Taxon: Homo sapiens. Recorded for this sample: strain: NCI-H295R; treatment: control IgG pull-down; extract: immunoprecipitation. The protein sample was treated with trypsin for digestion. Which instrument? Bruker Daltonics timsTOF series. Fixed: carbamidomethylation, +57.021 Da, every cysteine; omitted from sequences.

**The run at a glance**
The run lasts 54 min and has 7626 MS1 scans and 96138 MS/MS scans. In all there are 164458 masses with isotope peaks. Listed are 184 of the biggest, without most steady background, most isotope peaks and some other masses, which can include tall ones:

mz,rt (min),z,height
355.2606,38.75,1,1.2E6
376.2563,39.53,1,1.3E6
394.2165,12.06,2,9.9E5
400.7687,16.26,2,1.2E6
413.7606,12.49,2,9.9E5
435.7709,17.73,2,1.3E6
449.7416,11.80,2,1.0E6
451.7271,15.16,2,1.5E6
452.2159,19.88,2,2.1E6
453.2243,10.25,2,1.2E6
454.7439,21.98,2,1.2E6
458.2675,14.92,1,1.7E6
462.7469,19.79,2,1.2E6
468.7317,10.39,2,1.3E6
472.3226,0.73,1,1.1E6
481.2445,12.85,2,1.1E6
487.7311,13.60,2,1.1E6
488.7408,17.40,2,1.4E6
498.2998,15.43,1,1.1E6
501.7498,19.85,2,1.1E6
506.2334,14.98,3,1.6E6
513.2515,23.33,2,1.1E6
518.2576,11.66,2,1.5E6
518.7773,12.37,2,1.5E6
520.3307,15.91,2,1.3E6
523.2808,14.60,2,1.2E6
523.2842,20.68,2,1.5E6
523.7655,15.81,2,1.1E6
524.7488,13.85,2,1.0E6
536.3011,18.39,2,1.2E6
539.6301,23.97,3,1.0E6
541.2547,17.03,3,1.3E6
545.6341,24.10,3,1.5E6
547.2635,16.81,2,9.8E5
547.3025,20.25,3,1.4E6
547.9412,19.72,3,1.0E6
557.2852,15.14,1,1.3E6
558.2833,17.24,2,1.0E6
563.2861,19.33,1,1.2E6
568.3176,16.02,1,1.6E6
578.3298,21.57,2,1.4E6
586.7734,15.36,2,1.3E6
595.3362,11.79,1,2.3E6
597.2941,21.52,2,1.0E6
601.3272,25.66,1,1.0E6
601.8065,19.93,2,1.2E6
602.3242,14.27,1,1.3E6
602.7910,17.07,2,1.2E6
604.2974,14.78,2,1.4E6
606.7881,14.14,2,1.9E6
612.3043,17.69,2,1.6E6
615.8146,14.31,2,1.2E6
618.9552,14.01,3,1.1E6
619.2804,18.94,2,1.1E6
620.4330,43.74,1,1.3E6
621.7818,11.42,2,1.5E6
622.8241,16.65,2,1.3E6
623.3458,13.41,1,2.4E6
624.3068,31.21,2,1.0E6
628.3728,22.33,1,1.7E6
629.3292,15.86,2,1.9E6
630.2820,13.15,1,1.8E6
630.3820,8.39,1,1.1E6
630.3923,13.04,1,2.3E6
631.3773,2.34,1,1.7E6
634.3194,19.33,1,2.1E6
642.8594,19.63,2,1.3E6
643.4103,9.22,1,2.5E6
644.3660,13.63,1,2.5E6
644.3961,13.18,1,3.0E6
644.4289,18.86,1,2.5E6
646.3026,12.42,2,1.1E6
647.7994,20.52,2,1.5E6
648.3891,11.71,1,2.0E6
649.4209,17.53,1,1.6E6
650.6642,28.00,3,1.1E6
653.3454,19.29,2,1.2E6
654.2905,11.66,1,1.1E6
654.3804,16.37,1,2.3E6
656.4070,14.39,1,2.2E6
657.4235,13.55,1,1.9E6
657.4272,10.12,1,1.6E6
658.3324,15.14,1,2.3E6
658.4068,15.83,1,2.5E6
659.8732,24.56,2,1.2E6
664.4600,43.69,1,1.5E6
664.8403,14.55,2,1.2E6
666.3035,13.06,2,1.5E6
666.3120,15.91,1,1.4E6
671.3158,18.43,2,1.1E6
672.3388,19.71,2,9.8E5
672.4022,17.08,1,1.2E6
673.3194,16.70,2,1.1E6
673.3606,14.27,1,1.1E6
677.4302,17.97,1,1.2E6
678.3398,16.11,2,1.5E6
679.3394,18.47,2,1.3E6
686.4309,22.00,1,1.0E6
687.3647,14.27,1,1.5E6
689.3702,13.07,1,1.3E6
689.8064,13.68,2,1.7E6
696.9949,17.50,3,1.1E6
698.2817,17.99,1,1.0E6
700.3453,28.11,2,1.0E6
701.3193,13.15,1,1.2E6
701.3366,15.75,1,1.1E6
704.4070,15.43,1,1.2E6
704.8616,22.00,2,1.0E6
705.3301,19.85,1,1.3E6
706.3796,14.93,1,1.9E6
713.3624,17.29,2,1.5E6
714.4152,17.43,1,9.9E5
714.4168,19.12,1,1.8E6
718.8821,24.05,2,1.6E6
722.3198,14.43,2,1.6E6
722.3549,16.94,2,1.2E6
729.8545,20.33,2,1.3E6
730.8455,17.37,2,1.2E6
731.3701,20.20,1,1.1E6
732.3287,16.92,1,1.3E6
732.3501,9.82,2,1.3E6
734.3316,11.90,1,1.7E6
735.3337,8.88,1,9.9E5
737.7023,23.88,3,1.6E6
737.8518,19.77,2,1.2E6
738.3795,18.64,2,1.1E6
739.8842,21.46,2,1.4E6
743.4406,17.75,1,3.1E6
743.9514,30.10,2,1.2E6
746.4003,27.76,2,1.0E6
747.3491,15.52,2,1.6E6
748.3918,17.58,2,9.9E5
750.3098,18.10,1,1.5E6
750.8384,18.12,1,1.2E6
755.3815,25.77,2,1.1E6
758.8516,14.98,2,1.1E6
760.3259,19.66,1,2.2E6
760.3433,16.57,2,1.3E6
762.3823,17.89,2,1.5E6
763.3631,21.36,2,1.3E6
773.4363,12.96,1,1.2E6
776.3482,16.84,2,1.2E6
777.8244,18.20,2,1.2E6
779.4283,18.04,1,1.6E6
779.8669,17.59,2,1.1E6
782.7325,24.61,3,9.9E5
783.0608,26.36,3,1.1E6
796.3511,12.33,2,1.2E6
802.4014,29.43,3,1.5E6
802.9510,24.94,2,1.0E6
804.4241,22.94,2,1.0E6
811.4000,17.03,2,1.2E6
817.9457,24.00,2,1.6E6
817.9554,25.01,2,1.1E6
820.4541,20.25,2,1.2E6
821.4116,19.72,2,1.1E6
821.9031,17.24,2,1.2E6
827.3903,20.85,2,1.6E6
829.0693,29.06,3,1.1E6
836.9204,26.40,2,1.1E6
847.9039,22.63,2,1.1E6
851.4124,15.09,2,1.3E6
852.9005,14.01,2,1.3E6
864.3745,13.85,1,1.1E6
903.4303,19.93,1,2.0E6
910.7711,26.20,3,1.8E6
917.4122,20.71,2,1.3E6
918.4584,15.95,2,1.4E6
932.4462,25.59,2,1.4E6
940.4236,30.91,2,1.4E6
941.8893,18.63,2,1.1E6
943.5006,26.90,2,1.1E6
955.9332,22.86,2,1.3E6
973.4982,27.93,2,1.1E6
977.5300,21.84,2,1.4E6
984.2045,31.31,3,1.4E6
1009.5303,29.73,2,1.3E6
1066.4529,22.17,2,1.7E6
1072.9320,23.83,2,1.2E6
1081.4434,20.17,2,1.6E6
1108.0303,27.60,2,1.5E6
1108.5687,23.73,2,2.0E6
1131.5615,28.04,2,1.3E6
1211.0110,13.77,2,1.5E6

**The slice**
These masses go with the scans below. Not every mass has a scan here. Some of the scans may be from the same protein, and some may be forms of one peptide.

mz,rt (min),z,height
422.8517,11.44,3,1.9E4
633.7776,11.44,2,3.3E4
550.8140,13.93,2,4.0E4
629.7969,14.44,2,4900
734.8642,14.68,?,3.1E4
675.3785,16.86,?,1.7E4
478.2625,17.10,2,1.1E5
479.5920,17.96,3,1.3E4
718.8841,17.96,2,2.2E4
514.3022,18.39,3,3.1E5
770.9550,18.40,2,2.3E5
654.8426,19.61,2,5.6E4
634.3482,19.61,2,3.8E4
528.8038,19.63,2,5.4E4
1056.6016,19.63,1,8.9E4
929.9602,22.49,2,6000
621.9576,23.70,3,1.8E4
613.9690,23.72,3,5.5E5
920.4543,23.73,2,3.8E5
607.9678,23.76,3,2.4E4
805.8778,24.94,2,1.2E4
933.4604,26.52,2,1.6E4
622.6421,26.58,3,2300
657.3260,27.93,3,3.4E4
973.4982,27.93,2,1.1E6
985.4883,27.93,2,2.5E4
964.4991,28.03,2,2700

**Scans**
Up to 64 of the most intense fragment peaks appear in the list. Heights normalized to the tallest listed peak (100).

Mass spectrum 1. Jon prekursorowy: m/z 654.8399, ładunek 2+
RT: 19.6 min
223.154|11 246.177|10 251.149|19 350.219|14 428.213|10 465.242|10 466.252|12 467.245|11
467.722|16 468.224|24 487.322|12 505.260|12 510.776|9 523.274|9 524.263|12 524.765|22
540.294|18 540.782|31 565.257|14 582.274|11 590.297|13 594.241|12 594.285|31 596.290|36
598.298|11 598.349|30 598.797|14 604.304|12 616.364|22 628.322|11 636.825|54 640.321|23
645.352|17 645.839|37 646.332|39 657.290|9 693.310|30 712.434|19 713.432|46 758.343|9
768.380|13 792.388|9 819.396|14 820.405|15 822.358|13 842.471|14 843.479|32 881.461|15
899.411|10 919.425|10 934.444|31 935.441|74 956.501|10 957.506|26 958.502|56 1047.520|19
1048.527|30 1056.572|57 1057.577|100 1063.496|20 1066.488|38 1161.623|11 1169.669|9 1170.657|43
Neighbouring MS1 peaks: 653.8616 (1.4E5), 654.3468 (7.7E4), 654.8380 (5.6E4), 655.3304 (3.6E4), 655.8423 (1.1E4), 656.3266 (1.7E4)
Fragment ions: {"y(2) +VK": 246.177, "y(4) +LQ": 487.322, "y(5) +E[+23.9581]": 640.321, "y(6) +Q": 768.380, "y(7) +L": 881.461, "y(8)^2 +Q": 505.260, "y(9)^2 +A": 540.782, "b(4)": 428.213, "b(7) +LQE[+23.9581]": 822.358, "b(8) +L": 935.441, "b(9) +Q": 1063.496, "b(5)-NH3": 524.263, "p-H2O^2": 645.839, "p-NH3^2": 646.332}
Peptide: VEAQLQELQVK + an aluminium ion in place of three protons (+23.958 Da) (site open) (very likely)
Source protein: Myosin-9 (MYH9, P35579)

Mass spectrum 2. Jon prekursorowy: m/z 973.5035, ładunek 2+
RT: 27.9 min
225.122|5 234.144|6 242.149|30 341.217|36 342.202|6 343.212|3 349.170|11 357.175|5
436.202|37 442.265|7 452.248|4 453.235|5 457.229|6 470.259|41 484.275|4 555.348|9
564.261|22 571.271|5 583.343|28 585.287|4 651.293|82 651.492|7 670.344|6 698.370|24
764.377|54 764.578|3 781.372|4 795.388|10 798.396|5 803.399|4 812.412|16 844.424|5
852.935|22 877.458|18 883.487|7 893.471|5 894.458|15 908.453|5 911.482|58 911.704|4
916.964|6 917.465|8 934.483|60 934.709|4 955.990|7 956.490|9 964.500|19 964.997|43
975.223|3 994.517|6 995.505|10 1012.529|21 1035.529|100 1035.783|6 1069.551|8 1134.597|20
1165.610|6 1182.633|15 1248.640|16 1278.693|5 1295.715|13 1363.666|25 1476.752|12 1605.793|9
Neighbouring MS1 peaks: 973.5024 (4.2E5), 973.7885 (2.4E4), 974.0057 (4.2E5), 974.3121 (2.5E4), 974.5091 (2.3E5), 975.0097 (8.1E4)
Fragment ions: {"y(2) +SK": 234.144, "y(3) +D": 349.170, "y(4) +S": 436.202, "y(5) +Q": 564.261, "y(6) +S": 651.293, "y(7) +L": 764.377, "y(8) +L": 877.458, "y(9) +G": 934.483, "y(10) +T": 1035.529, "y(11) +V": 1134.597, "y(12) +N": 1248.640, "y(13) +D": 1363.666, "y(14) +L": 1476.752, "y(15) +E": 1605.793, "y(15)^2": 803.399, "y(16)^2 +V": 852.935, "y(17)^2 +Q": 916.964, "b(2) +LQ": 242.149, "b(3) +V": 341.217, "b(4) +E": 470.259, "b(5) +L": 583.343, "b(6) +D": 698.370, "b(7) +N": 812.412, "b(8) +V": 911.482, "b(9) +T": 1012.529, "b(10) +G": 1069.551, "b(11) +L": 1182.633, "b(12) +L": 1295.715, "y(16)-NH3^2": 844.424, "y(17)-NH3^2": 908.453, "b(2)-NH3": 225.122, "b(4)-H2O": 452.248, "b(4)-NH3": 453.235, "b(7)-NH3": 795.388, "b(8)-H2O": 893.471, "b(8)-NH3": 894.458, "b(9)-H2O": 994.517, "b(9)-NH3": 995.505, "b(11)-NH3": 1165.610, "b(12)-NH3": 1278.693, "a(4)": 442.265, "a(5)": 555.348, "a(8)": 883.487, "p-H2O^2": 964.500, "p-NH3^2": 964.997, "int(VEL)": 342.202, "int(QVE)": 357.175, "int(VELD)": 457.229, "y(17)^2+i": 917.465}
Peptide: LQVELDNVTGLLSQSDSK (near certain)
Source protein: Myosin-9 (MYH9, P35579)

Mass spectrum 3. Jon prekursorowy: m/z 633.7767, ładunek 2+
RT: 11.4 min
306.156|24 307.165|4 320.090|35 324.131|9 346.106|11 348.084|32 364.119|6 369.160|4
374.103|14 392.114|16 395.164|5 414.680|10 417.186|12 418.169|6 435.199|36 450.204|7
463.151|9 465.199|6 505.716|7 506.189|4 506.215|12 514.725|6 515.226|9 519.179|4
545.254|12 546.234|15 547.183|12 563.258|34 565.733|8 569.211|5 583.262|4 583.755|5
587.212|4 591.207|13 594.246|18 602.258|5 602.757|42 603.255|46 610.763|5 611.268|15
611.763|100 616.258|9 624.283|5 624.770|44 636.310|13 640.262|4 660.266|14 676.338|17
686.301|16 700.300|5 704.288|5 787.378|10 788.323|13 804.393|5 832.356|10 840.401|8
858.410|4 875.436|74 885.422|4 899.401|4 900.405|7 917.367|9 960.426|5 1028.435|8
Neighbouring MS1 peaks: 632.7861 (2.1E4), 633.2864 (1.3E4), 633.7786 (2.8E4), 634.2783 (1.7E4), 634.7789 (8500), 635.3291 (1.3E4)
Fragment ions: {"y(2) +MR": 306.156, "y(3) +E": 435.199, "y(4) +Q": 563.258, "y(5) +I": 676.338, "y(6) +Q": 804.393, "y(7) +A": 875.436, "y(8) +E[+23.9581]": 1028.435, "y(8)^2": 514.725, "y(9)^2 +H": 583.262, "b(3) +THE[+23.9581]": 392.114, "b(4) +A": 463.151, "b(5) +Q": 591.207, "b(6) +I": 704.288, "b(7) +Q": 832.356, "y(3)-H2O": 417.186, "y(3)-NH3": 418.169, "y(4)-H2O": 545.254, "y(4)-NH3": 546.234, "y(6)-NH3": 787.378, "y(7)-NH3": 858.410, "y(8)-H2O^2": 505.716, "y(8)-NH3^2": 506.215, "b(3)-H2O": 374.103, "a(3)": 364.119, "p-H2O^2": 624.770}
Peptide: THEAQIQEMR plus an aluminium ion in place of three protons (+23.958 Da), site not determined (very likely)
Source protein: Myosin-9 (MYH9, P35579)

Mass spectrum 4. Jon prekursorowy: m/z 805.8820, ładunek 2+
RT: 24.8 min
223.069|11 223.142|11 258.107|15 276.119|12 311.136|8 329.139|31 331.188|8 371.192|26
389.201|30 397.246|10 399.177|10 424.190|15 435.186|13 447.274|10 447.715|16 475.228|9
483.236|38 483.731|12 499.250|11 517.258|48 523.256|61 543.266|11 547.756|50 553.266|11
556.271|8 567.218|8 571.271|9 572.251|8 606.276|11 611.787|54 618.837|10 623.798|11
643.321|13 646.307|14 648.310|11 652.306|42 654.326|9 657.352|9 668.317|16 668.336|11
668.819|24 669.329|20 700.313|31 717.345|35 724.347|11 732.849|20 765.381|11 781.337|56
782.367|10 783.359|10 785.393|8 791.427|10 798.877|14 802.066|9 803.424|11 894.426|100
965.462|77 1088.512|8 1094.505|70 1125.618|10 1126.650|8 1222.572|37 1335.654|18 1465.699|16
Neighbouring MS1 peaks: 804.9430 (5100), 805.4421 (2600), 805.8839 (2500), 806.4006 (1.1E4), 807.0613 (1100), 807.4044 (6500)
Fragment ions: {"y(2) +EQ": 276.119, "y(3) +L": 389.201, "y(4) +Q": 517.258, "y(5) +E": 646.307, "y(6) +A": 717.345, "y(9) +EEL": 1088.512, "b(4)": 424.190, "b(5) +V": 523.256, "b(6) +E": 652.306, "b(7) +E": 781.337, "b(8) +L": 894.426, "b(8)^2": 447.715, "b(9) +A": 965.462, "b(9)^2": 483.236, "b(10) +E": 1094.505, "b(10)^2": 547.756, "b(11) +Q": 1222.572, "b(11)^2": 611.787, "b(12) +L": 1335.654, "b(12)^2": 668.336, "b(13)^2 +E": 732.849, "y(2)-H2O": 258.107, "y(3)-H2O": 371.192, "y(4)-H2O": 499.250, "y(6)-NH3": 700.313, "b(13)-NH3^2": 724.347}
Peptide: HSQAVEELAEQLEQ (near certain)
Source protein: Myosin-9 (MYH9, P35579)

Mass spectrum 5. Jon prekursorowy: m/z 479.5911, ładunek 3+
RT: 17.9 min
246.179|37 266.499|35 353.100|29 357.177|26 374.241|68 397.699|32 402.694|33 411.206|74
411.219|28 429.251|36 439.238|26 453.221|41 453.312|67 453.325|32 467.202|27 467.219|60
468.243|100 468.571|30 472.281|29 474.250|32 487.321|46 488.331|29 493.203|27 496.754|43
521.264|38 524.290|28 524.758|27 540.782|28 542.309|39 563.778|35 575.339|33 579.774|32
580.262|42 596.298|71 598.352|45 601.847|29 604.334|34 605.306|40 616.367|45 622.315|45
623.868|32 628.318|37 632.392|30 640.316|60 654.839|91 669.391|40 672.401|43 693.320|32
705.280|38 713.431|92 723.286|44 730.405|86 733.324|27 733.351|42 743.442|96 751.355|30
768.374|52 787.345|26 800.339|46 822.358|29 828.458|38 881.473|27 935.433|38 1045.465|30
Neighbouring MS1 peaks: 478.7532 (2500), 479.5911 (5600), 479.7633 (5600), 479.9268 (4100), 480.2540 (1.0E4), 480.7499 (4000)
Relative to scan 1, the neutral mass is about 128.09 Da heavier. Recurring here: that scan's y(2), y(4), y(5), y(6), y(7) and y(9)^2.
Fragment ions: {"y(2) +VK": 246.179, "y(3) +Q": 374.241, "y(4) +L": 487.321, "y(5) +E[+23.9581]": 640.316, "y(6) +Q": 768.374, "y(7) +L": 881.473, "y(9)^2 +AQ": 540.782, "y(10)^2 +E": 605.306, "y(11)^2 +V": 654.839, "b(6)": 669.391, "b(10)^2": 596.298, "y(5)-H2O": 622.315, "y(6)-NH3": 751.355, "y(8)-NH3^2": 496.754, "b(4)-NH3": 411.219, "b(8)-NH3^2": 467.219}
Peptide: KVEAQLQELQVK with an aluminium ion in place of three protons (+23.958 Da); the site is not settled (very likely)
Source protein: Myosin-9 (MYH9, P35579)

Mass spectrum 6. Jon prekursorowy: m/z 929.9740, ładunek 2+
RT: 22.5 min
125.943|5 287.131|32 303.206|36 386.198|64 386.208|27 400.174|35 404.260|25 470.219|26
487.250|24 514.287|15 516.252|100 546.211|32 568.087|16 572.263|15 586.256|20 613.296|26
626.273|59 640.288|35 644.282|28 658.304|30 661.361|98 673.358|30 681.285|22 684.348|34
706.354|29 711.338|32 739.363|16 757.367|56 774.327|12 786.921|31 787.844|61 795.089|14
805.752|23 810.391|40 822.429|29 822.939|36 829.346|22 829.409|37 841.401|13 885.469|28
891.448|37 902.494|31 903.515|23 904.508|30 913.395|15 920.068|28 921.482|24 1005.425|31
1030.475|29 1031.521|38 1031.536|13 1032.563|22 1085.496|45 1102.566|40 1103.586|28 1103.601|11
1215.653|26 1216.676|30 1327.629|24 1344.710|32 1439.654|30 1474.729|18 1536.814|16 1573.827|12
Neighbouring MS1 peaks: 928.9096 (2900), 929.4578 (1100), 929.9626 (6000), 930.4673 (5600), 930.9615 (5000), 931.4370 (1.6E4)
Fragment ions: {"y(2) +KR": 303.206, "y(3) +T": 404.260, "y(5) +EQ": 661.361, "y(7) +QL": 902.494, "y(8) +E": 1031.536, "y(9) +A": 1102.566, "y(10) +L": 1215.653, "y(11) +E": 1344.710, "y(13)^2 +VE": 786.921, "y(14)^2 +A": 822.429, "b(3) +SQA": 287.131, "b(4) +V": 386.208, "b(6) +EE": 644.282, "b(7) +L": 757.367, "b(10) +AEQ": 1085.496, "b(12) +LE": 1327.629, "y(7)-NH3": 885.469, "b(6)-H2O": 626.273, "b(7)-H2O": 739.363, "b(8)-H2O": 810.391, "p-NH3^2": 921.482, "int(EQTK)": 487.250}
Peptide: SQAVEELAEQLEQTKR (near certain)
Source protein: Myosin-9 (MYH9, P35579)

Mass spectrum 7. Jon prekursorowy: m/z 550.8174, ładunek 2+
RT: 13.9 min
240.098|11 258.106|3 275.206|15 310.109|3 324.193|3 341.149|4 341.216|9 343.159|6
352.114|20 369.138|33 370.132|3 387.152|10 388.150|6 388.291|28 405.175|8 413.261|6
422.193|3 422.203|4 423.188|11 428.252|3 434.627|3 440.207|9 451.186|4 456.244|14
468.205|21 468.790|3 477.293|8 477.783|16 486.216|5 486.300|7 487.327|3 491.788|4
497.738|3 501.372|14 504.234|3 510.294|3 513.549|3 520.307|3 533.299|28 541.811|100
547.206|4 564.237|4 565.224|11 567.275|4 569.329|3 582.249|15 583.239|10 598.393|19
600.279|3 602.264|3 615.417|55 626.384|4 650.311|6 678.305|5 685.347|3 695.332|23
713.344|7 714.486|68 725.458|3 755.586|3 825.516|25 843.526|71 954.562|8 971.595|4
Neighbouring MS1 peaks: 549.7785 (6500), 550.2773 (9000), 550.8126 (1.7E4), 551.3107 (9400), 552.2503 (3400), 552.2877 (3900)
Fragment ions: {"y(2) +KK": 275.206, "y(3) +L": 388.291, "y(4) +I": 501.372, "y(5) +N": 615.417, "y(6) +V": 714.486, "y(7) +E": 843.526, "y(8) +Q": 971.595, "y(8)^2": 486.300, "b(2) +EQ": 258.106, "b(3) +E": 387.152, "b(4) +V": 486.216, "b(6) +NI": 713.344, "y(5)-NH3": 598.393, "y(7)-H2O": 825.516, "y(7)-H2O^2": 413.261, "y(8)-NH3": 954.562, "y(8)-H2O^2": 477.293, "y(8)-NH3^2": 477.783, "b(2)-H2O": 240.098, "b(3)-H2O": 369.138, "b(4)-H2O": 468.205, "b(5)-H2O": 582.249, "b(5)-NH3": 583.239, "b(6)-H2O": 695.332, "a(6)": 685.347, "p-H2O^2": 541.811, "int(NIL)": 341.216, "int(EVN)": 343.159, "int(EVNI)": 456.244}
Peptide: EQEVNILKK (near certain)
Source protein: Myosin-9 (MYH9, P35579)

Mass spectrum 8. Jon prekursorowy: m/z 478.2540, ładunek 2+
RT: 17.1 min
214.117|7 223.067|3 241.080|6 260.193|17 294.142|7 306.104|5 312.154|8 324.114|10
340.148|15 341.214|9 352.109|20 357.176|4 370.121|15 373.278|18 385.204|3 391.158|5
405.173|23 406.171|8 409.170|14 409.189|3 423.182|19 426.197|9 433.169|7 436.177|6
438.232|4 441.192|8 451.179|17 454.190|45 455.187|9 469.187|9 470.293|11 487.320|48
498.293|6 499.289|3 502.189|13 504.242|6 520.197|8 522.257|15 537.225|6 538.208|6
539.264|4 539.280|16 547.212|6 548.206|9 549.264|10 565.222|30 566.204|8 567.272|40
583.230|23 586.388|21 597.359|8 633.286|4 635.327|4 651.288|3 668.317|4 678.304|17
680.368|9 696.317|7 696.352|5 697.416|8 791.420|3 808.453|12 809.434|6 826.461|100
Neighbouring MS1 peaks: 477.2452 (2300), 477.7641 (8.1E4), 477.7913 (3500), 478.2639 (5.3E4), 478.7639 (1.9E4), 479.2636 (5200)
Fragment ions: {"y(2) +LK": 260.193, "y(3) +I": 373.278, "y(4) +N": 487.320, "y(5) +V": 586.388, "y(7) +Q[-17.0265]E": 826.461, "b(2) +EQ[-17.0265]": 241.080, "b(3) +E": 370.121, "b(4) +V": 469.187, "b(5) +N": 583.230, "b(6) +I": 696.317, "y(4)-NH3": 470.293, "y(6)-H2O": 697.416, "y(7)-H2O": 808.453, "y(7)-NH3": 809.434, "b(2)-H2O": 223.067, "b(3)-H2O": 352.109, "b(4)-H2O": 451.179, "b(5)-H2O": 565.222, "b(5)-NH3": 566.204, "b(6)-H2O": 678.304, "a(4)": 441.192, "a(6)": 668.317, "int(VN)": 214.117, "int(Q[-17.0265]EV)": 340.148, "int(NIL)": 341.214, "int(Q[-17.0265]EVN)": 454.190}
Peptide: EQ[-17.0265]EVNILK (likely)
Source protein: Myosin-9 (MYH9, P35579), if the peptide is right

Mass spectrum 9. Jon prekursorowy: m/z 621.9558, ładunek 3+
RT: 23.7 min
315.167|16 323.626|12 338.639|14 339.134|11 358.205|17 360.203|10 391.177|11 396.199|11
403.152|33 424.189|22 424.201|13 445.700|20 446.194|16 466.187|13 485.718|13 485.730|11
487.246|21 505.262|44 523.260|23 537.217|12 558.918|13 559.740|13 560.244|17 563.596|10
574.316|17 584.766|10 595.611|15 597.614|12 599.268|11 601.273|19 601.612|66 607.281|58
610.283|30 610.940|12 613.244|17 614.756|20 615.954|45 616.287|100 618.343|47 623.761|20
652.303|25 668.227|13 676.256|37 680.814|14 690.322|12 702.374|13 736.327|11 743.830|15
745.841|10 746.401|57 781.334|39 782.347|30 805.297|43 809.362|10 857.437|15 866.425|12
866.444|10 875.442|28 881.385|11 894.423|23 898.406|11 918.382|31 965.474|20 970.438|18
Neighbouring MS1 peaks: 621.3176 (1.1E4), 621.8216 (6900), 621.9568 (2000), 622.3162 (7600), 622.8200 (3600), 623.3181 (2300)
Fragment ions: {"y(4)": 505.262, "y(5) +L": 618.343, "y(6) +Q": 746.401, "y(7) +E": 875.442, "b(4)": 424.189, "b(5) +V": 523.260, "b(6) +E[+23.9581]": 676.256, "b(6)^2": 338.639, "b(7) +E": 805.297, "b(7)^2": 403.152, "b(8) +L": 918.382, "b(10)^2 +AE": 559.740, "b(11)^2 +Q": 623.761, "y(3)-H2O": 358.205, "y(4)-H2O": 487.246, "y(7)-H2O": 857.437, "b(11)-H2O^2": 614.756, "b(13)-NH3^2": 736.327, "a(4)": 396.199, "p-H2O^3": 615.954, "p-NH3^3": 616.287, "b(10)^2+i": 560.244}
Peptide: HSQAVEELAEQLEQTK with an aluminium ion in place of three protons (+23.958 Da) (unlocalised) (very likely)
Source protein: Myosin-9 (MYH9, P35579)

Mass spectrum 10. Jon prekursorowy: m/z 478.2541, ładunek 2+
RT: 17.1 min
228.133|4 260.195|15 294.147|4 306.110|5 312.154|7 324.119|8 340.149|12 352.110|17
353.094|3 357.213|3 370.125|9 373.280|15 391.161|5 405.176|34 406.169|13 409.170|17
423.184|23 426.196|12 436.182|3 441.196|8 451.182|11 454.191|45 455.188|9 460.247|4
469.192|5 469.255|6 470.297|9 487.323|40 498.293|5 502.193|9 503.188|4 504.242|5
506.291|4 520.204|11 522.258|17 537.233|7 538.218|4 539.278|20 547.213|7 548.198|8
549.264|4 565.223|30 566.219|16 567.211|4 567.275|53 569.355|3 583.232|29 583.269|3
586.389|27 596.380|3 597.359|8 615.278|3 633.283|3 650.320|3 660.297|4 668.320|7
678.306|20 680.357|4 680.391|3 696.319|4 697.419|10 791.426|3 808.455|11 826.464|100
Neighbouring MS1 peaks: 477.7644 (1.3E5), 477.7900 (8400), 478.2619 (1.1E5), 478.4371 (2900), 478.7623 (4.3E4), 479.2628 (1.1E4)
Fragment ions: {"y(2) +LK": 260.195, "y(3) +I": 373.280, "y(4) +N": 487.323, "y(5) +V": 586.389, "y(7) +Q[-17.0265]E": 826.464, "b(3) +EQ[-17.0265]E": 370.125, "b(4) +V": 469.192, "b(5) +N": 583.232, "b(6) +I": 696.319, "y(4)-NH3": 470.297, "y(6)-H2O": 697.419, "y(7)-H2O": 808.455, "b(3)-H2O": 352.110, "b(3)-NH3": 353.094, "b(4)-H2O": 451.182, "b(5)-H2O": 565.223, "b(6)-H2O": 678.306, "a(4)": 441.196, "a(6)": 668.320, "p-H2O^2": 469.255, "int(NI)": 228.133, "int(Q[-17.0265]EV)": 340.149, "int(Q[-17.0265]EVN)": 454.191}
Peptide: EQ[-17.0265]EVNILK (likely)
Source protein: Myosin-9 (MYH9, P35579), if the peptide is right

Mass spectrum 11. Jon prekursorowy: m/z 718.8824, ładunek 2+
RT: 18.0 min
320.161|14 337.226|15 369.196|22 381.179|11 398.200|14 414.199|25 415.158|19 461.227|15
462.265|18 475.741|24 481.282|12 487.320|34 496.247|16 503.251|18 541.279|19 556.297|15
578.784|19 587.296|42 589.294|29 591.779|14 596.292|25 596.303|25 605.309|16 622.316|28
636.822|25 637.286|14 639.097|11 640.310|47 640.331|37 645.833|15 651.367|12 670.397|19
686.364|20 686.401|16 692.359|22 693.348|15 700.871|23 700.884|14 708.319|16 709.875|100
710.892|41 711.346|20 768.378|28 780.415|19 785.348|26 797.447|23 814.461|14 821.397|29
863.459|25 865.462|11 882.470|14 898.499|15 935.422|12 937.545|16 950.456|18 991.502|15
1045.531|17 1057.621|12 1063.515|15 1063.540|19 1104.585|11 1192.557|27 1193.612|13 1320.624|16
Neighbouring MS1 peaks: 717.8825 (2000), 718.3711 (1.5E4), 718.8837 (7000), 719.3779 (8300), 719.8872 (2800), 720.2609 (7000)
The same neutral mass as scan 5, at another charge and at about the same time. A modification may sit on another residue here, which would move the fragments between the two sites. The peaks in common include scan 5's b(10)^2, y(4) and y(10)^2.
Fragment ions: {"y(4)": 487.320, "y(10)^2": 605.309, "b(3) +KVE[+23.9581]": 381.179, "b(6) +AQL": 693.348, "b(7) +Q": 821.397, "b(8) +E": 950.456, "b(9) +L": 1063.540, "b(10)^2 +Q": 596.303, "b(11)^2 +V": 645.833, "y(10)-NH3": 1192.557, "b(9)-H2O": 1045.531, "b(10)-H2O^2": 587.296, "b(11)-H2O^2": 636.822, "p-H2O^2": 709.875}
Peptide: KVEAQLQELQVK with an aluminium ion in place of three protons (+23.958 Da) (unlocalised) (very likely)
Source protein: Myosin-9 (MYH9, P35579)

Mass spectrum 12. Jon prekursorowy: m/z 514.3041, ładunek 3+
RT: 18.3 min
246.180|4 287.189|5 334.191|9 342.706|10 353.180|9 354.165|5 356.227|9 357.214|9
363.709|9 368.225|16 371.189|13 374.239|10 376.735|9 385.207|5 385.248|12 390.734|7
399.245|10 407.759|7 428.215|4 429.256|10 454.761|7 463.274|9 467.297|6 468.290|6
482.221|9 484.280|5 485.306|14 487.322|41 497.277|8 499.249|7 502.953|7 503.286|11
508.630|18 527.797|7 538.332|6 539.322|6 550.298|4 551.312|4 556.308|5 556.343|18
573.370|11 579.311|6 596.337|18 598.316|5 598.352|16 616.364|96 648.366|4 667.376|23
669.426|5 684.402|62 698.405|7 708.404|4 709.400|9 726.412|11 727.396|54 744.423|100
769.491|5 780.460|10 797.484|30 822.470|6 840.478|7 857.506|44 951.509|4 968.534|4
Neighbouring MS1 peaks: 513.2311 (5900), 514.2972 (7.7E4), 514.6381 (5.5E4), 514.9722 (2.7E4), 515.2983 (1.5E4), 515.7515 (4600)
Relative to scan 5, the neutral mass is about 104.14 Da heavier. The peaks in common include scan 5's y(2), y(3) and y(4). Shifted by that mass, divided by the ion's charge: scan 5's b(10)^2 to 648.366 (b(11)^2 here).
Fragment ions: {"y(2) +VK": 246.180, "y(3) +Q": 374.239, "y(4) +L": 487.322, "y(5) +E": 616.364, "y(6) +Q": 744.423, "y(7) +L": 857.506, "y(7)^2": 429.256, "b(4)": 485.306, "b(5) +A": 556.343, "b(6) +Q": 684.402, "b(6)^2": 342.706, "b(7) +L": 797.484, "b(7)^2": 399.245, "b(8)^2 +Q": 463.274, "b(9)^2 +E": 527.797, "b(11)^2 +LQ": 648.366, "y(3)-H2O": 356.227, "y(3)-NH3": 357.214, "y(5)-H2O": 598.352, "y(6)-H2O": 726.412, "y(6)-NH3": 727.396, "y(6)-H2O^2": 363.709, "y(7)-NH3": 840.478, "y(8)-NH3": 968.534, "y(8)-H2O^2": 484.280, "b(4)-H2O": 467.297, "b(5)-H2O": 538.332, "b(5)-NH3": 539.322, "b(6)-NH3": 667.376, "b(6)-NH3^2": 334.191, "b(7)-NH3": 780.460, "b(7)-NH3^2": 390.734, "b(8)-NH3^2": 454.761, "a(7)": 769.491, "p-NH3^3": 508.630, "int(LQE-H2O)": 353.180, "int(LQE)": 371.189, "int(VEAQ)": 428.215, "int(QLQE)": 499.249}
Peptide: KKVEAQLQELQVK (near certain)
Source protein: Myosin-9 (MYH9, P35579)

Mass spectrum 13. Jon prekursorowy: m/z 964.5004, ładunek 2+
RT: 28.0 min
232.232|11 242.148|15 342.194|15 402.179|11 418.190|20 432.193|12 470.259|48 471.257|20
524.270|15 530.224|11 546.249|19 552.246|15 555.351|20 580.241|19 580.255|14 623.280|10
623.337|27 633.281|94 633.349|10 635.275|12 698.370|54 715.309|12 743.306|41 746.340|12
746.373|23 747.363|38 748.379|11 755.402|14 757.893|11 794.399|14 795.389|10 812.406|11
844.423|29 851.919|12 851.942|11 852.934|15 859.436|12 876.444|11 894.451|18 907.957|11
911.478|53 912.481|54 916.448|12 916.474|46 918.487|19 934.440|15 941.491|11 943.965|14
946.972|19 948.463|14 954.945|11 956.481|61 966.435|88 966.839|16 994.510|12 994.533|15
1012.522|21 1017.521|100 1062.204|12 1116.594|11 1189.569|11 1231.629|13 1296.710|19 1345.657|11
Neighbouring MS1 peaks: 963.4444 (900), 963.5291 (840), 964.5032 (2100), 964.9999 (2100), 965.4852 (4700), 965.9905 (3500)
Fragment ions: {"y(4)": 418.190, "y(5) +Q": 546.249, "y(6) +S": 633.281, "y(7) +L": 746.373, "y(8) +L": 859.436, "y(9) +G": 916.474, "y(10) +T": 1017.521, "y(11) +V": 1116.594, "y(13) +DN": 1345.657, "y(15)^2 +EL": 794.399, "y(17)^2 +QV": 907.957, "b(2) +LQ": 242.148, "b(4) +VE": 470.259, "b(6) +LD": 698.370, "b(7) +N": 812.406, "b(8) +V": 911.478, "b(9) +T": 1012.522, "b(7)-NH3": 795.389, "b(8)-NH3": 894.451, "b(9)-H2O": 994.510, "b(8)+i": 912.481}
Peptide: LQVELDNVTGLLSQSD[-18.0106]SK (long shot); or LQVELDNVTGLLSQS[-18.0106]DSK (long shot); or LQVELDNVTGLLSQSDS[-18.0106]K (long shot)
The doubt is over which residue is modified.
Source protein: Myosin-9 (MYH9, P35579), if the peptide is right

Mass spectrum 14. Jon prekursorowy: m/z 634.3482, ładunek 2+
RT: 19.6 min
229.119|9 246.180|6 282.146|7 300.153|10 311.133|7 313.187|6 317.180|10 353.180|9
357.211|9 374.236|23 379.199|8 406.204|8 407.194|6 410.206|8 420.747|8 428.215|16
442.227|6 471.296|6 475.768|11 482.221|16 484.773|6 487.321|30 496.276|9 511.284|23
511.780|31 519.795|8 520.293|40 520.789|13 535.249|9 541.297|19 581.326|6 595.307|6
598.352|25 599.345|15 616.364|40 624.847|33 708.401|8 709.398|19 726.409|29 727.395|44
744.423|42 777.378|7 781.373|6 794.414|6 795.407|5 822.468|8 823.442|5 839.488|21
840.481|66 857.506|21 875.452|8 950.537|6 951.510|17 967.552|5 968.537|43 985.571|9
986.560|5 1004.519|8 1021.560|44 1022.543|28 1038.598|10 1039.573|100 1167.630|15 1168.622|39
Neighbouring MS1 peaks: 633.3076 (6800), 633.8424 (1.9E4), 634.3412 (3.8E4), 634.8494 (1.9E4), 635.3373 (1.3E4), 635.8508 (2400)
Relative to scan 1, the neutral mass is about 40.98 Da lighter. The peaks in common include scan 1's b(4), y(2) and y(4). Moved by the same mass, divided by the ion's charge: that scan's b(7) to 781.373, y(6) to 727.395, y(7) to 840.481, y(8)^2 to 484.773, y(9)^2 to 520.293.
Fragment ions: {"y(2) +VK": 246.180, "y(3) +Q": 374.236, "y(4) +L": 487.321, "y(5) +E": 616.364, "y(6) +Q[-17.0265]": 727.395, "y(7) +L": 840.481, "y(7)^2": 420.747, "y(8) +Q": 968.537, "y(8)^2": 484.773, "y(9) +A": 1039.573, "y(9)^2": 520.293, "y(10) +E": 1168.622, "b(2) +VE": 229.119, "b(3) +A": 300.153, "b(4) +Q": 428.215, "b(5) +L": 541.297, "b(7) +Q[-17.0265]E": 781.373, "y(3)-NH3": 357.211, "y(5)-H2O": 598.352, "y(5)-NH3": 599.345, "y(6)-H2O": 709.398, "y(7)-H2O": 822.468, "y(7)-NH3": 823.442, "y(8)-H2O": 950.537, "y(8)-NH3": 951.510, "y(8)-H2O^2": 475.768, "y(9)-H2O": 1021.560, "y(9)-NH3": 1022.543, "y(9)-H2O^2": 511.284, "y(9)-NH3^2": 511.780, "b(3)-H2O": 282.146, "b(4)-H2O": 410.206, "b(9)-H2O": 1004.519, "int(AQL)": 313.187, "int(QLQ[-17.0265])": 353.180, "int(EAQL)": 442.227, "int(QLQ[-17.0265]E)": 482.221}
Peptide: VEAQLQ[-17.0265]ELQVK (likely)
Source protein: Myosin-9 (MYH9, P35579), if the peptide is right

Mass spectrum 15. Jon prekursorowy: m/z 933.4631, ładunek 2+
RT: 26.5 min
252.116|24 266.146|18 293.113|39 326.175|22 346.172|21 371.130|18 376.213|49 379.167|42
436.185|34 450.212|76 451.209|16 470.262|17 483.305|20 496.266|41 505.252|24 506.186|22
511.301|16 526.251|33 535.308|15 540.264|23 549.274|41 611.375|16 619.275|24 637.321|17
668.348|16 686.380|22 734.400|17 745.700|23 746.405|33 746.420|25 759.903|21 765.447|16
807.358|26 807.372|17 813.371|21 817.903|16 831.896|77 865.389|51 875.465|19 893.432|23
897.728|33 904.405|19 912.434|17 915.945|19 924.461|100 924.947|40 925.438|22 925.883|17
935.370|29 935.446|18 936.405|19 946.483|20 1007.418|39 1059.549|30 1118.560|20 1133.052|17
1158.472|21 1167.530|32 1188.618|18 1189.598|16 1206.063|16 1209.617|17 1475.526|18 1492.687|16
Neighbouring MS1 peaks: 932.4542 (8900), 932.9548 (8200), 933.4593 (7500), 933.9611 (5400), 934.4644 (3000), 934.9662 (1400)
Against scan 9, this peptide measures about 2.07 Da heavier. The peaks in common include scan 9's y(4) and y(6). Shifted by that mass: scan 9's b(7) to 807.358.
Fragment ions: {"y(3) +QTK": 376.213, "y(4) +E": 505.252, "y(6) +QL": 746.405, "y(8) +AE": 946.483, "y(9) +L": 1059.549, "y(10) +E": 1188.618, "b(3) +[+26.0157]-HSQ": 379.167, "b(4) +A": 450.212, "b(5) +V": 549.274, "b(7) +EE": 807.358, "p-H2O^2": 924.461, "p-NH3^2": 924.947}
Peptide: [+26.0157]-HSQAVEELAEQLEQTK (toss-up)
Source protein: Myosin-9 (MYH9, P35579), if the peptide is right

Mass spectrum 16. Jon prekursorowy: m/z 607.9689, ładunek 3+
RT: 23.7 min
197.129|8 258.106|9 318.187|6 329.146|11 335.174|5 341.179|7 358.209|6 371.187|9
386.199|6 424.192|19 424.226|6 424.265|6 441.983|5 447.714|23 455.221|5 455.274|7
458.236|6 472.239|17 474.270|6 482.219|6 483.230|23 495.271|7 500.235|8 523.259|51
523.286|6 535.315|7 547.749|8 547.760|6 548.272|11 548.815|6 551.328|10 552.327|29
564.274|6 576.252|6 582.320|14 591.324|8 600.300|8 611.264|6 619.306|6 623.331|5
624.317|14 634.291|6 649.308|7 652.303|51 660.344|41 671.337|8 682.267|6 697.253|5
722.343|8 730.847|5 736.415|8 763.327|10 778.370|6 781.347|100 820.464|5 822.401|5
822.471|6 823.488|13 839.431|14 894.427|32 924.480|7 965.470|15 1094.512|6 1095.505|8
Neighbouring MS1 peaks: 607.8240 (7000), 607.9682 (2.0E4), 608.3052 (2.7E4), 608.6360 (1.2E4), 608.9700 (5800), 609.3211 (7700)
Fragment ions: none made
Peptide: no peptide assigned

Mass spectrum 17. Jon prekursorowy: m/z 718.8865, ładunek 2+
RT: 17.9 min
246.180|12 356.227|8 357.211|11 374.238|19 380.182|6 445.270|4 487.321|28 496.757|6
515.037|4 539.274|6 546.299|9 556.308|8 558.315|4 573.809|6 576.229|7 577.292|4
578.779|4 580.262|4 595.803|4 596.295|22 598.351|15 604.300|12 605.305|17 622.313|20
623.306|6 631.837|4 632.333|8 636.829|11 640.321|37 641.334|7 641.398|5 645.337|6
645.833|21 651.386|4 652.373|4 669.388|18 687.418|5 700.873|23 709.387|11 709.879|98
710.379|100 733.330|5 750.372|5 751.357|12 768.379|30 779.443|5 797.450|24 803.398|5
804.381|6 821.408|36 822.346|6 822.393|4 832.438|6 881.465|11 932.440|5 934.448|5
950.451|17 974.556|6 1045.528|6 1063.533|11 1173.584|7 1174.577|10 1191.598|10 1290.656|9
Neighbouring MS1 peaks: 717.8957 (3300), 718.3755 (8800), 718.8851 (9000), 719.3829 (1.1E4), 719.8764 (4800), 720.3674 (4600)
The same neutral mass as scan 5, in a different charge state and at about the same time. Recurring here: that scan's b(10)^2, y(2), y(3), y(4), y(5), y(6), y(7) and y(10)^2.
Fragment ions: {"y(2) +VK": 246.180, "y(3) +Q": 374.238, "y(4) +L": 487.321, "y(5) +E[+23.9581]": 640.321, "y(6) +Q": 768.379, "y(7) +L": 881.465, "y(10)^2 +EAQ": 605.305, "b(3) +KVE": 357.211, "b(5) +AQ": 556.308, "b(6) +L": 669.388, "b(7) +Q": 797.450, "b(8) +E[+23.9581]": 950.451, "b(9) +L": 1063.533, "b(10) +Q": 1191.598, "b(10)^2": 596.295, "b(11) +V": 1290.656, "b(11)^2": 645.833, "y(3)-H2O": 356.227, "y(5)-H2O": 622.313, "y(6)-H2O": 750.372, "y(6)-NH3": 751.357, "y(8)-NH3^2": 496.757, "b(5)-NH3": 539.274, "b(6)-H2O": 651.386, "b(6)-NH3": 652.373, "b(7)-H2O": 779.443, "b(8)-H2O": 932.440, "b(9)-H2O": 1045.528, "b(10)-H2O": 1173.584, "b(10)-NH3": 1174.577, "b(11)-H2O^2": 636.829, "a(6)": 641.398, "p-H2O^2": 709.879, "p-NH3^2": 710.379}
Peptide: KVEAQLQELQVK and an aluminium ion in place of three protons (+23.958 Da), position not fixed by the fragments (very likely)
Source protein: Myosin-9 (MYH9, P35579)

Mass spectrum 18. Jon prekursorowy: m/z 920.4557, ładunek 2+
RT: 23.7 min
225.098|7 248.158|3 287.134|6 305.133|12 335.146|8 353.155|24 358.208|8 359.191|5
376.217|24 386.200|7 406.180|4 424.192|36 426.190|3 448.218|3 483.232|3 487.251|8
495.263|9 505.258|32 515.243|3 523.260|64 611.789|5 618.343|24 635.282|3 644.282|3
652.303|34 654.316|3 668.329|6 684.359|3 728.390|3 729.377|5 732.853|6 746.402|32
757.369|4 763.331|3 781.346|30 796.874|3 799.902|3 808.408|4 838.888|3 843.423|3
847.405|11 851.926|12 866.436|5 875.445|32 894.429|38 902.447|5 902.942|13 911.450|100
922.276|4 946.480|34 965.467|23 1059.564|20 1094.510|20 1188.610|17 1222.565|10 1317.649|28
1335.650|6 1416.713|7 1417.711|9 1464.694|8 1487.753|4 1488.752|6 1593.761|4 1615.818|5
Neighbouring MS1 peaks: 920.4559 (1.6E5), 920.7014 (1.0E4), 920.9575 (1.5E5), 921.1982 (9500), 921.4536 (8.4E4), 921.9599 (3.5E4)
Relative to scan 9, the neutral mass is about 23.95 Da lighter. The peaks in common include scan 9's b(4), b(5), y(4), y(5), y(6) and y(7). Shifted by that mass, divided by the ion's charge: that scan's b(6) to 652.303, b(7) to 781.346, b(8) to 894.429, b(11)^2 to 611.789.
Fragment ions: {"y(2) +TK": 248.158, "y(3) +Q": 376.217, "y(4) +E": 505.258, "y(5) +L": 618.343, "y(6) +Q": 746.402, "y(7) +E": 875.445, "y(8) +A": 946.480, "y(9) +L": 1059.564, "y(10) +E": 1188.610, "y(11) +E": 1317.649, "y(12) +V": 1416.713, "y(13) +A": 1487.753, "y(14) +Q": 1615.818, "y(14)^2": 808.408, "y(15)^2 +S": 851.926, "b(2) +HS": 225.098, "b(3) +Q": 353.155, "b(4) +A": 424.192, "b(5) +V": 523.260, "b(6) +E": 652.303, "b(7) +E": 781.346, "b(8) +L": 894.429, "b(9) +A": 965.467, "b(9)^2": 483.232, "b(10) +E": 1094.510, "b(11) +Q": 1222.565, "b(11)^2": 611.789, "b(12) +L": 1335.650, "b(12)^2": 668.329, "b(13) +E": 1464.694, "b(13)^2": 732.853, "b(14)^2 +Q": 796.874, "b(15)^2 +T": 847.405, "y(3)-H2O": 358.208, "y(3)-NH3": 359.191, "y(4)-H2O": 487.251, "y(6)-H2O": 728.390, "y(6)-NH3": 729.377, "y(14)-NH3^2": 799.902, "b(3)-H2O": 335.146, "b(4)-H2O": 406.180, "b(6)-NH3": 635.282, "b(7)-H2O": 763.331, "b(15)-NH3^2": 838.888, "a(5)": 495.263, "a(8)": 866.436, "p-H2O^2": 911.450, "int(SQA)": 287.134, "int(SQAV)": 386.200, "y(12)+i": 1417.711, "y(13)+i": 1488.752}
Peptide: HSQAVEELAEQLEQTK (near certain)
Source protein: Myosin-9 (MYH9, P35579)

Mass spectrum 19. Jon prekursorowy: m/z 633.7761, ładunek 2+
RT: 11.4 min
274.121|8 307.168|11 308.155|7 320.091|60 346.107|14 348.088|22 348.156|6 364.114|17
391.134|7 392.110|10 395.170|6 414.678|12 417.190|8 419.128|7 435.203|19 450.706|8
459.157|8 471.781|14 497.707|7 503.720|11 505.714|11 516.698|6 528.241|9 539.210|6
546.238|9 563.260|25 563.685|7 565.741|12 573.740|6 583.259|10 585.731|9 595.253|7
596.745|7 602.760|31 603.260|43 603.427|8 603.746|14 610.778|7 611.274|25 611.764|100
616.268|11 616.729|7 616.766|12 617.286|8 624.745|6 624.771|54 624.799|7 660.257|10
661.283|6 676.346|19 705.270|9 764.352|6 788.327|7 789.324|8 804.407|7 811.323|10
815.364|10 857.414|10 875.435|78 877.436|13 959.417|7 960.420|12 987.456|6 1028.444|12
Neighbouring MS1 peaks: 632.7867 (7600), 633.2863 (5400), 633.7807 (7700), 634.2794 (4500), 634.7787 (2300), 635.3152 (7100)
Same precursor as scan 3 and at about the same time. The peaks in common include scan 3's b(3), y(3), y(4), y(5), y(6), y(7), y(8) and y(9)^2.
Fragment ions: {"y(3) +EMR": 435.203, "y(4) +Q": 563.260, "y(5) +I": 676.346, "y(6) +Q": 804.407, "y(7) +A": 875.435, "y(8) +E[+23.9581]": 1028.444, "y(9)^2 +H": 583.259, "b(3) +THE[+23.9581]": 392.110, "y(3)-H2O": 417.190, "y(4)-NH3": 546.238, "y(7)-H2O": 857.414, "y(8)-H2O^2": 505.714, "a(3)": 364.114, "p-H2O^2": 624.771}
Peptide: THEAQIQEMR with an aluminium ion in place of three protons (+23.958 Da); the site is not settled (very likely)
Source protein: Myosin-9 (MYH9, P35579)

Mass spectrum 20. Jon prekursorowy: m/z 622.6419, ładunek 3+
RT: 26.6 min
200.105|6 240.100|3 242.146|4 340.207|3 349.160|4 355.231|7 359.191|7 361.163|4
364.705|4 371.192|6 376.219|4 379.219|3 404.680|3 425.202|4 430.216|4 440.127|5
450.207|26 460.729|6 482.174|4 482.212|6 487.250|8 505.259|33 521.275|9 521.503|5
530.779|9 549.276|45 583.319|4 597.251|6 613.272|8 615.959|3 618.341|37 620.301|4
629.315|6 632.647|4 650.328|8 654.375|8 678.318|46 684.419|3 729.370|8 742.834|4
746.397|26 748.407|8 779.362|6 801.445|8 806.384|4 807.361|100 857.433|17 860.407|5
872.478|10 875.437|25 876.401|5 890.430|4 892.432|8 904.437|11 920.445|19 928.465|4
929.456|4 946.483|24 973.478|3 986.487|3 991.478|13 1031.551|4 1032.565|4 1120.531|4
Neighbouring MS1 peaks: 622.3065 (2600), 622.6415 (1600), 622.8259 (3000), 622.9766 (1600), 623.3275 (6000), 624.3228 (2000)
Against scan 18, this peptide measures about 26.01 Da heavier. Recurring here: that scan's y(3), y(4), y(5), y(6), y(7) and y(8). Moved by the same mass: scan 18's b(4) to 450.207, b(5) to 549.276, b(6) to 678.318, b(7) to 807.361, b(8) to 920.445.
Fragment ions: {"y(3) +QTK": 376.219, "y(4) +E": 505.259, "y(5) +L": 618.341, "y(6) +Q": 746.397, "y(7) +E": 875.437, "y(8) +A": 946.483, "b(4)": 450.207, "b(5) +V": 549.276, "b(6) +E": 678.318, "b(7) +E": 807.361, "b(8) +L": 920.445, "b(8)^2": 460.729, "b(9) +A": 991.478, "b(10) +E": 1120.531, "b(15)^2": 860.407, "y(3)-NH3": 359.191, "y(4)-H2O": 487.250, "y(6)-NH3": 729.370, "y(6)-H2O^2": 364.705, "y(7)-H2O": 857.433, "y(8)-H2O": 928.465, "y(8)-NH3": 929.456, "y(9)-H2O^2": 521.275, "y(11)-H2O^2": 650.328, "b(3)-H2O": 361.163, "b(9)-H2O": 973.478, "a(7)": 779.362, "int(EQL)": 371.192}
Peptide: [+26.0157]-HSQAVEELAEQLEQTK (likely)
Source protein: Myosin-9 (MYH9, P35579), if the peptide is right

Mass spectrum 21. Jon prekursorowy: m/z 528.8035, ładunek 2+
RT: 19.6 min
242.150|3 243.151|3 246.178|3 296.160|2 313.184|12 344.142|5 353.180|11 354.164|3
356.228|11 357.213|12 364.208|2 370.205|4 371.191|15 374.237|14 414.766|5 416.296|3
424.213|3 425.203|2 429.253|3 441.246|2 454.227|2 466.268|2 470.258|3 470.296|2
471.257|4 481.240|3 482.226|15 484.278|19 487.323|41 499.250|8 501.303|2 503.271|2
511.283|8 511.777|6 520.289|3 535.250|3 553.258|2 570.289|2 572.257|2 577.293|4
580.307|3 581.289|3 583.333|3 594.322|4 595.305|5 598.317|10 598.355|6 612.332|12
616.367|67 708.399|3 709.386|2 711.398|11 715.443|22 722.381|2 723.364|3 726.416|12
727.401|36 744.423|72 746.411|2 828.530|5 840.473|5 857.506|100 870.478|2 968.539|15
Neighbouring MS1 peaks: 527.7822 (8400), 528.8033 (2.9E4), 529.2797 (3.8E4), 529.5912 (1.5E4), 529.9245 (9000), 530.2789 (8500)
Compared with scan 12, the neutral mass is about 484.30 Da lighter. Shared peaks include that scan's y(2), y(3), y(4), y(5), y(6), y(7) and y(7)^2. Moved by the same mass: that scan's b(7) to 313.184 (b(3) here).
Fragment ions: {"y(2) +VK": 246.178, "y(3) +Q": 374.237, "y(4) +L": 487.323, "y(5) +E": 616.367, "y(6) +Q": 744.423, "y(7) +L": 857.506, "y(7)^2": 429.253, "b(3) +AQL": 313.184, "b(4) +Q": 441.246, "b(5) +E": 570.289, "y(3)-H2O": 356.228, "y(3)-NH3": 357.213, "y(4)-NH3": 470.296, "y(5)-H2O": 598.355, "y(6)-H2O": 726.416, "y(6)-NH3": 727.401, "y(6)-NH3^2": 364.208, "y(7)-NH3": 840.473, "y(8)-NH3": 968.539, "y(8)-H2O^2": 484.278, "b(3)-NH3": 296.160, "b(4)-NH3": 424.213, "b(5)-NH3": 553.258, "p-NH3^2": 520.289, "int(QL)": 242.150, "int(LQE-H2O)": 353.180, "int(QLQ)": 370.205, "int(LQE)": 371.191, "int(ELQV)": 470.258, "int(QLQE)": 499.250}
Peptide: AQLQELQVK (near certain)
Source protein: Myosin-9 (MYH9, P35579)

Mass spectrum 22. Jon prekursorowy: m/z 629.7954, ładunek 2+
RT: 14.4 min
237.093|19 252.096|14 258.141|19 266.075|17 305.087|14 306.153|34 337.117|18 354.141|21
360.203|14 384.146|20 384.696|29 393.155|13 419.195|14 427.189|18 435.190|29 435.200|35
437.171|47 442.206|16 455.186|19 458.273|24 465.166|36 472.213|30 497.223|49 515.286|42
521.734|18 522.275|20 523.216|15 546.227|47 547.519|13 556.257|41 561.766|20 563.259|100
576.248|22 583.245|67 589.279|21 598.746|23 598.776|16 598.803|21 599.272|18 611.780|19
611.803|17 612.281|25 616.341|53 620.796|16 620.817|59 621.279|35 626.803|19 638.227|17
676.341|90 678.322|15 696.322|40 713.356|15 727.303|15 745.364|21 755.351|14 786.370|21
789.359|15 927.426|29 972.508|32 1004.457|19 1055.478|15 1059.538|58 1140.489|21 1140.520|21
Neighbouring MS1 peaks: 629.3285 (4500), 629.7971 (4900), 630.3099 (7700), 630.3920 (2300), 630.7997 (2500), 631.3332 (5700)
Against scan 19, the neutral mass is about 7.96 Da lighter. Recurring here: scan 19's y(3), y(4) and y(5). Moved by the same mass: scan 19's b(3) to 384.146.
Fragment ions: {"y(2) +MR": 306.153, "y(3) +E": 435.200, "y(4) +Q": 563.259, "y(5) +I": 676.341, "b(3) +TH[+15.9949]E": 384.146, "b(4) +A": 455.186, "b(5) +Q": 583.245, "b(6) +I": 696.322, "y(4)-NH3": 546.227, "y(9)-NH3": 1140.520, "b(2)-H2O": 237.093, "b(4)-H2O": 437.171, "b(6)-H2O": 678.322, "a(4)": 427.189, "p-H2O^2": 620.796, "p-NH3^2": 621.279, "int(H[+15.9949]EA)": 354.141}
Peptide: TH[+15.9949]EAQIQEMR (toss-up)
Source protein: Myosin-9 (MYH9, P35579), if the peptide is right

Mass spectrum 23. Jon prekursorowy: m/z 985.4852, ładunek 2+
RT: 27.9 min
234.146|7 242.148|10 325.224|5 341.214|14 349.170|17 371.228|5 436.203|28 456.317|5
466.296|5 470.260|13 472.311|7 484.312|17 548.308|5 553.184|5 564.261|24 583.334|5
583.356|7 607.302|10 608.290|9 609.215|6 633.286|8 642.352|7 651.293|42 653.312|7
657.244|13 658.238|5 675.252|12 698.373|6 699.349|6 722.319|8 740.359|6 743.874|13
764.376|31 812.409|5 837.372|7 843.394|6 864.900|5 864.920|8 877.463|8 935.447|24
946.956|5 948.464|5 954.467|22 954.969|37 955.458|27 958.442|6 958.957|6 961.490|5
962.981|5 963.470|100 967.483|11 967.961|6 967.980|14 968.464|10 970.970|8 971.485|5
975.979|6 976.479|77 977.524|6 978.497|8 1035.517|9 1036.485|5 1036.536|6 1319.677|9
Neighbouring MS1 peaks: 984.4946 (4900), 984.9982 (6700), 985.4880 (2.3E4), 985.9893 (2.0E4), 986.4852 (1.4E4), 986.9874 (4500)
Relative to scan 2, the neutral mass is about 23.96 Da heavier. The peaks in common include that scan's y(2), y(3), y(4), y(5), y(6), y(7), y(8) and y(10). Shifted by that mass, divided by the ion's charge: that scan's b(6) to 722.319, b(8) to 935.447, b(9) to 1036.485, b(12) to 1319.677, y(16)^2 to 864.920.
Fragment ions: {"y(2) +SK": 234.146, "y(3) +D": 349.170, "y(4) +S": 436.203, "y(5) +Q": 564.261, "y(6) +S": 651.293, "y(7) +L": 764.376, "y(8) +L": 877.463, "y(10) +TG": 1035.517, "y(16)^2": 864.920, "b(2) +LQ": 242.148, "b(3) +V": 341.214, "b(4) +E": 470.260, "b(5) +L": 583.334, "b(6) +D[+23.9581]": 722.319, "b(8) +NV": 935.447, "b(9) +T": 1036.485, "b(12) +GLL": 1319.677, "y(6)-H2O": 633.286, "p-H2O^2": 976.479, "int(VTGL)": 371.228}
Peptide: LQVELDNVTGLLSQSDSK + an aluminium ion in place of three protons (+23.958 Da) (site open) (very likely)
Source protein: Myosin-9 (MYH9, P35579)

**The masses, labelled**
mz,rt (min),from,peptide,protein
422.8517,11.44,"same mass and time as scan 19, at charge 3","THEAQIQEMR and an aluminium ion in place of three protons (+23.958 Da), position not fixed by the fragments",MYH9
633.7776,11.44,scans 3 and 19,"THEAQIQEMR and an aluminium ion in place of three protons (+23.958 Da), position not fixed by the fragments",MYH9
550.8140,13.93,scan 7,EQEVNILKK,MYH9
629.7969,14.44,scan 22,TH[+15.9949]EAQIQEMR (uncertain),"MYH9, if the peptide is right"
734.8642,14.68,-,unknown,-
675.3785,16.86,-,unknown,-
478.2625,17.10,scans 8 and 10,EQ[-17.0265]EVNILK (uncertain),"MYH9, if the peptide is right"
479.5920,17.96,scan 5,KVEAQLQELQVK with an aluminium ion in place of three protons (+23.958 Da) (unlocalised),MYH9
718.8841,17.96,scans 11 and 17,"KVEAQLQELQVK, carrying an aluminium ion in place of three protons (+23.958 Da) at an undetermined site",MYH9
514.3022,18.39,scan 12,KKVEAQLQELQVK,MYH9
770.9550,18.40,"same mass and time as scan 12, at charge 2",KKVEAQLQELQVK,MYH9
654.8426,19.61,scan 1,VEAQLQELQVK + an aluminium ion in place of three protons (+23.958 Da) (site open),MYH9
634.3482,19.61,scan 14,VEAQLQ[-17.0265]ELQVK (uncertain),"MYH9, if the peptide is right"
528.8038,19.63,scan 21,AQLQELQVK,MYH9
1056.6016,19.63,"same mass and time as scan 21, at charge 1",AQLQELQVK,MYH9
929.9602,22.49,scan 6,SQAVEELAEQLEQTKR,MYH9
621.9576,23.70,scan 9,HSQAVEELAEQLEQTK with an aluminium ion in place of three protons (+23.958 Da); the site is not settled,MYH9
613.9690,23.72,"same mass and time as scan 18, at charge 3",HSQAVEELAEQLEQTK,MYH9
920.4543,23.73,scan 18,HSQAVEELAEQLEQTK,MYH9
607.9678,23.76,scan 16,unknown,-
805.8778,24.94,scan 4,HSQAVEELAEQLEQ,MYH9
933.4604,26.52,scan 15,[+26.0157]-HSQAVEELAEQLEQTK (uncertain),"MYH9, if the peptide is right"
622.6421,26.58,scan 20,[+26.0157]-HSQAVEELAEQLEQTK (uncertain),"MYH9, if the peptide is right"
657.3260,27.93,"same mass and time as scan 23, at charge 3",LQVELDNVTGLLSQSDSK with an aluminium ion in place of three protons (+23.958 Da); the site is not settled,MYH9
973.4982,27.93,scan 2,LQVELDNVTGLLSQSDSK,MYH9
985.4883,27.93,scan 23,"LQVELDNVTGLLSQSDSK, carrying an aluminium ion in place of three protons (+23.958 Da) at an undetermined site",MYH9
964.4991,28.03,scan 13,LQVELDNVTGLLSQSD[-18.0106]SK (only a guess),"MYH9, if the peptide is right"

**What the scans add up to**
- Scans 1, 2, 3, 4, 5, 6, 7, 9, 11, 12, 17, 18, 19, 21 and 23: 10 peptides of Myosin-9 (MYH9, P35579). These scans cover residues 1166-1174, 1182-1191, 1194-1210, 1248-1260 and 1278-1295 of its 1960 residues. Scans 8, 10, 13, 14, 15, 20 and 22 may belong here too.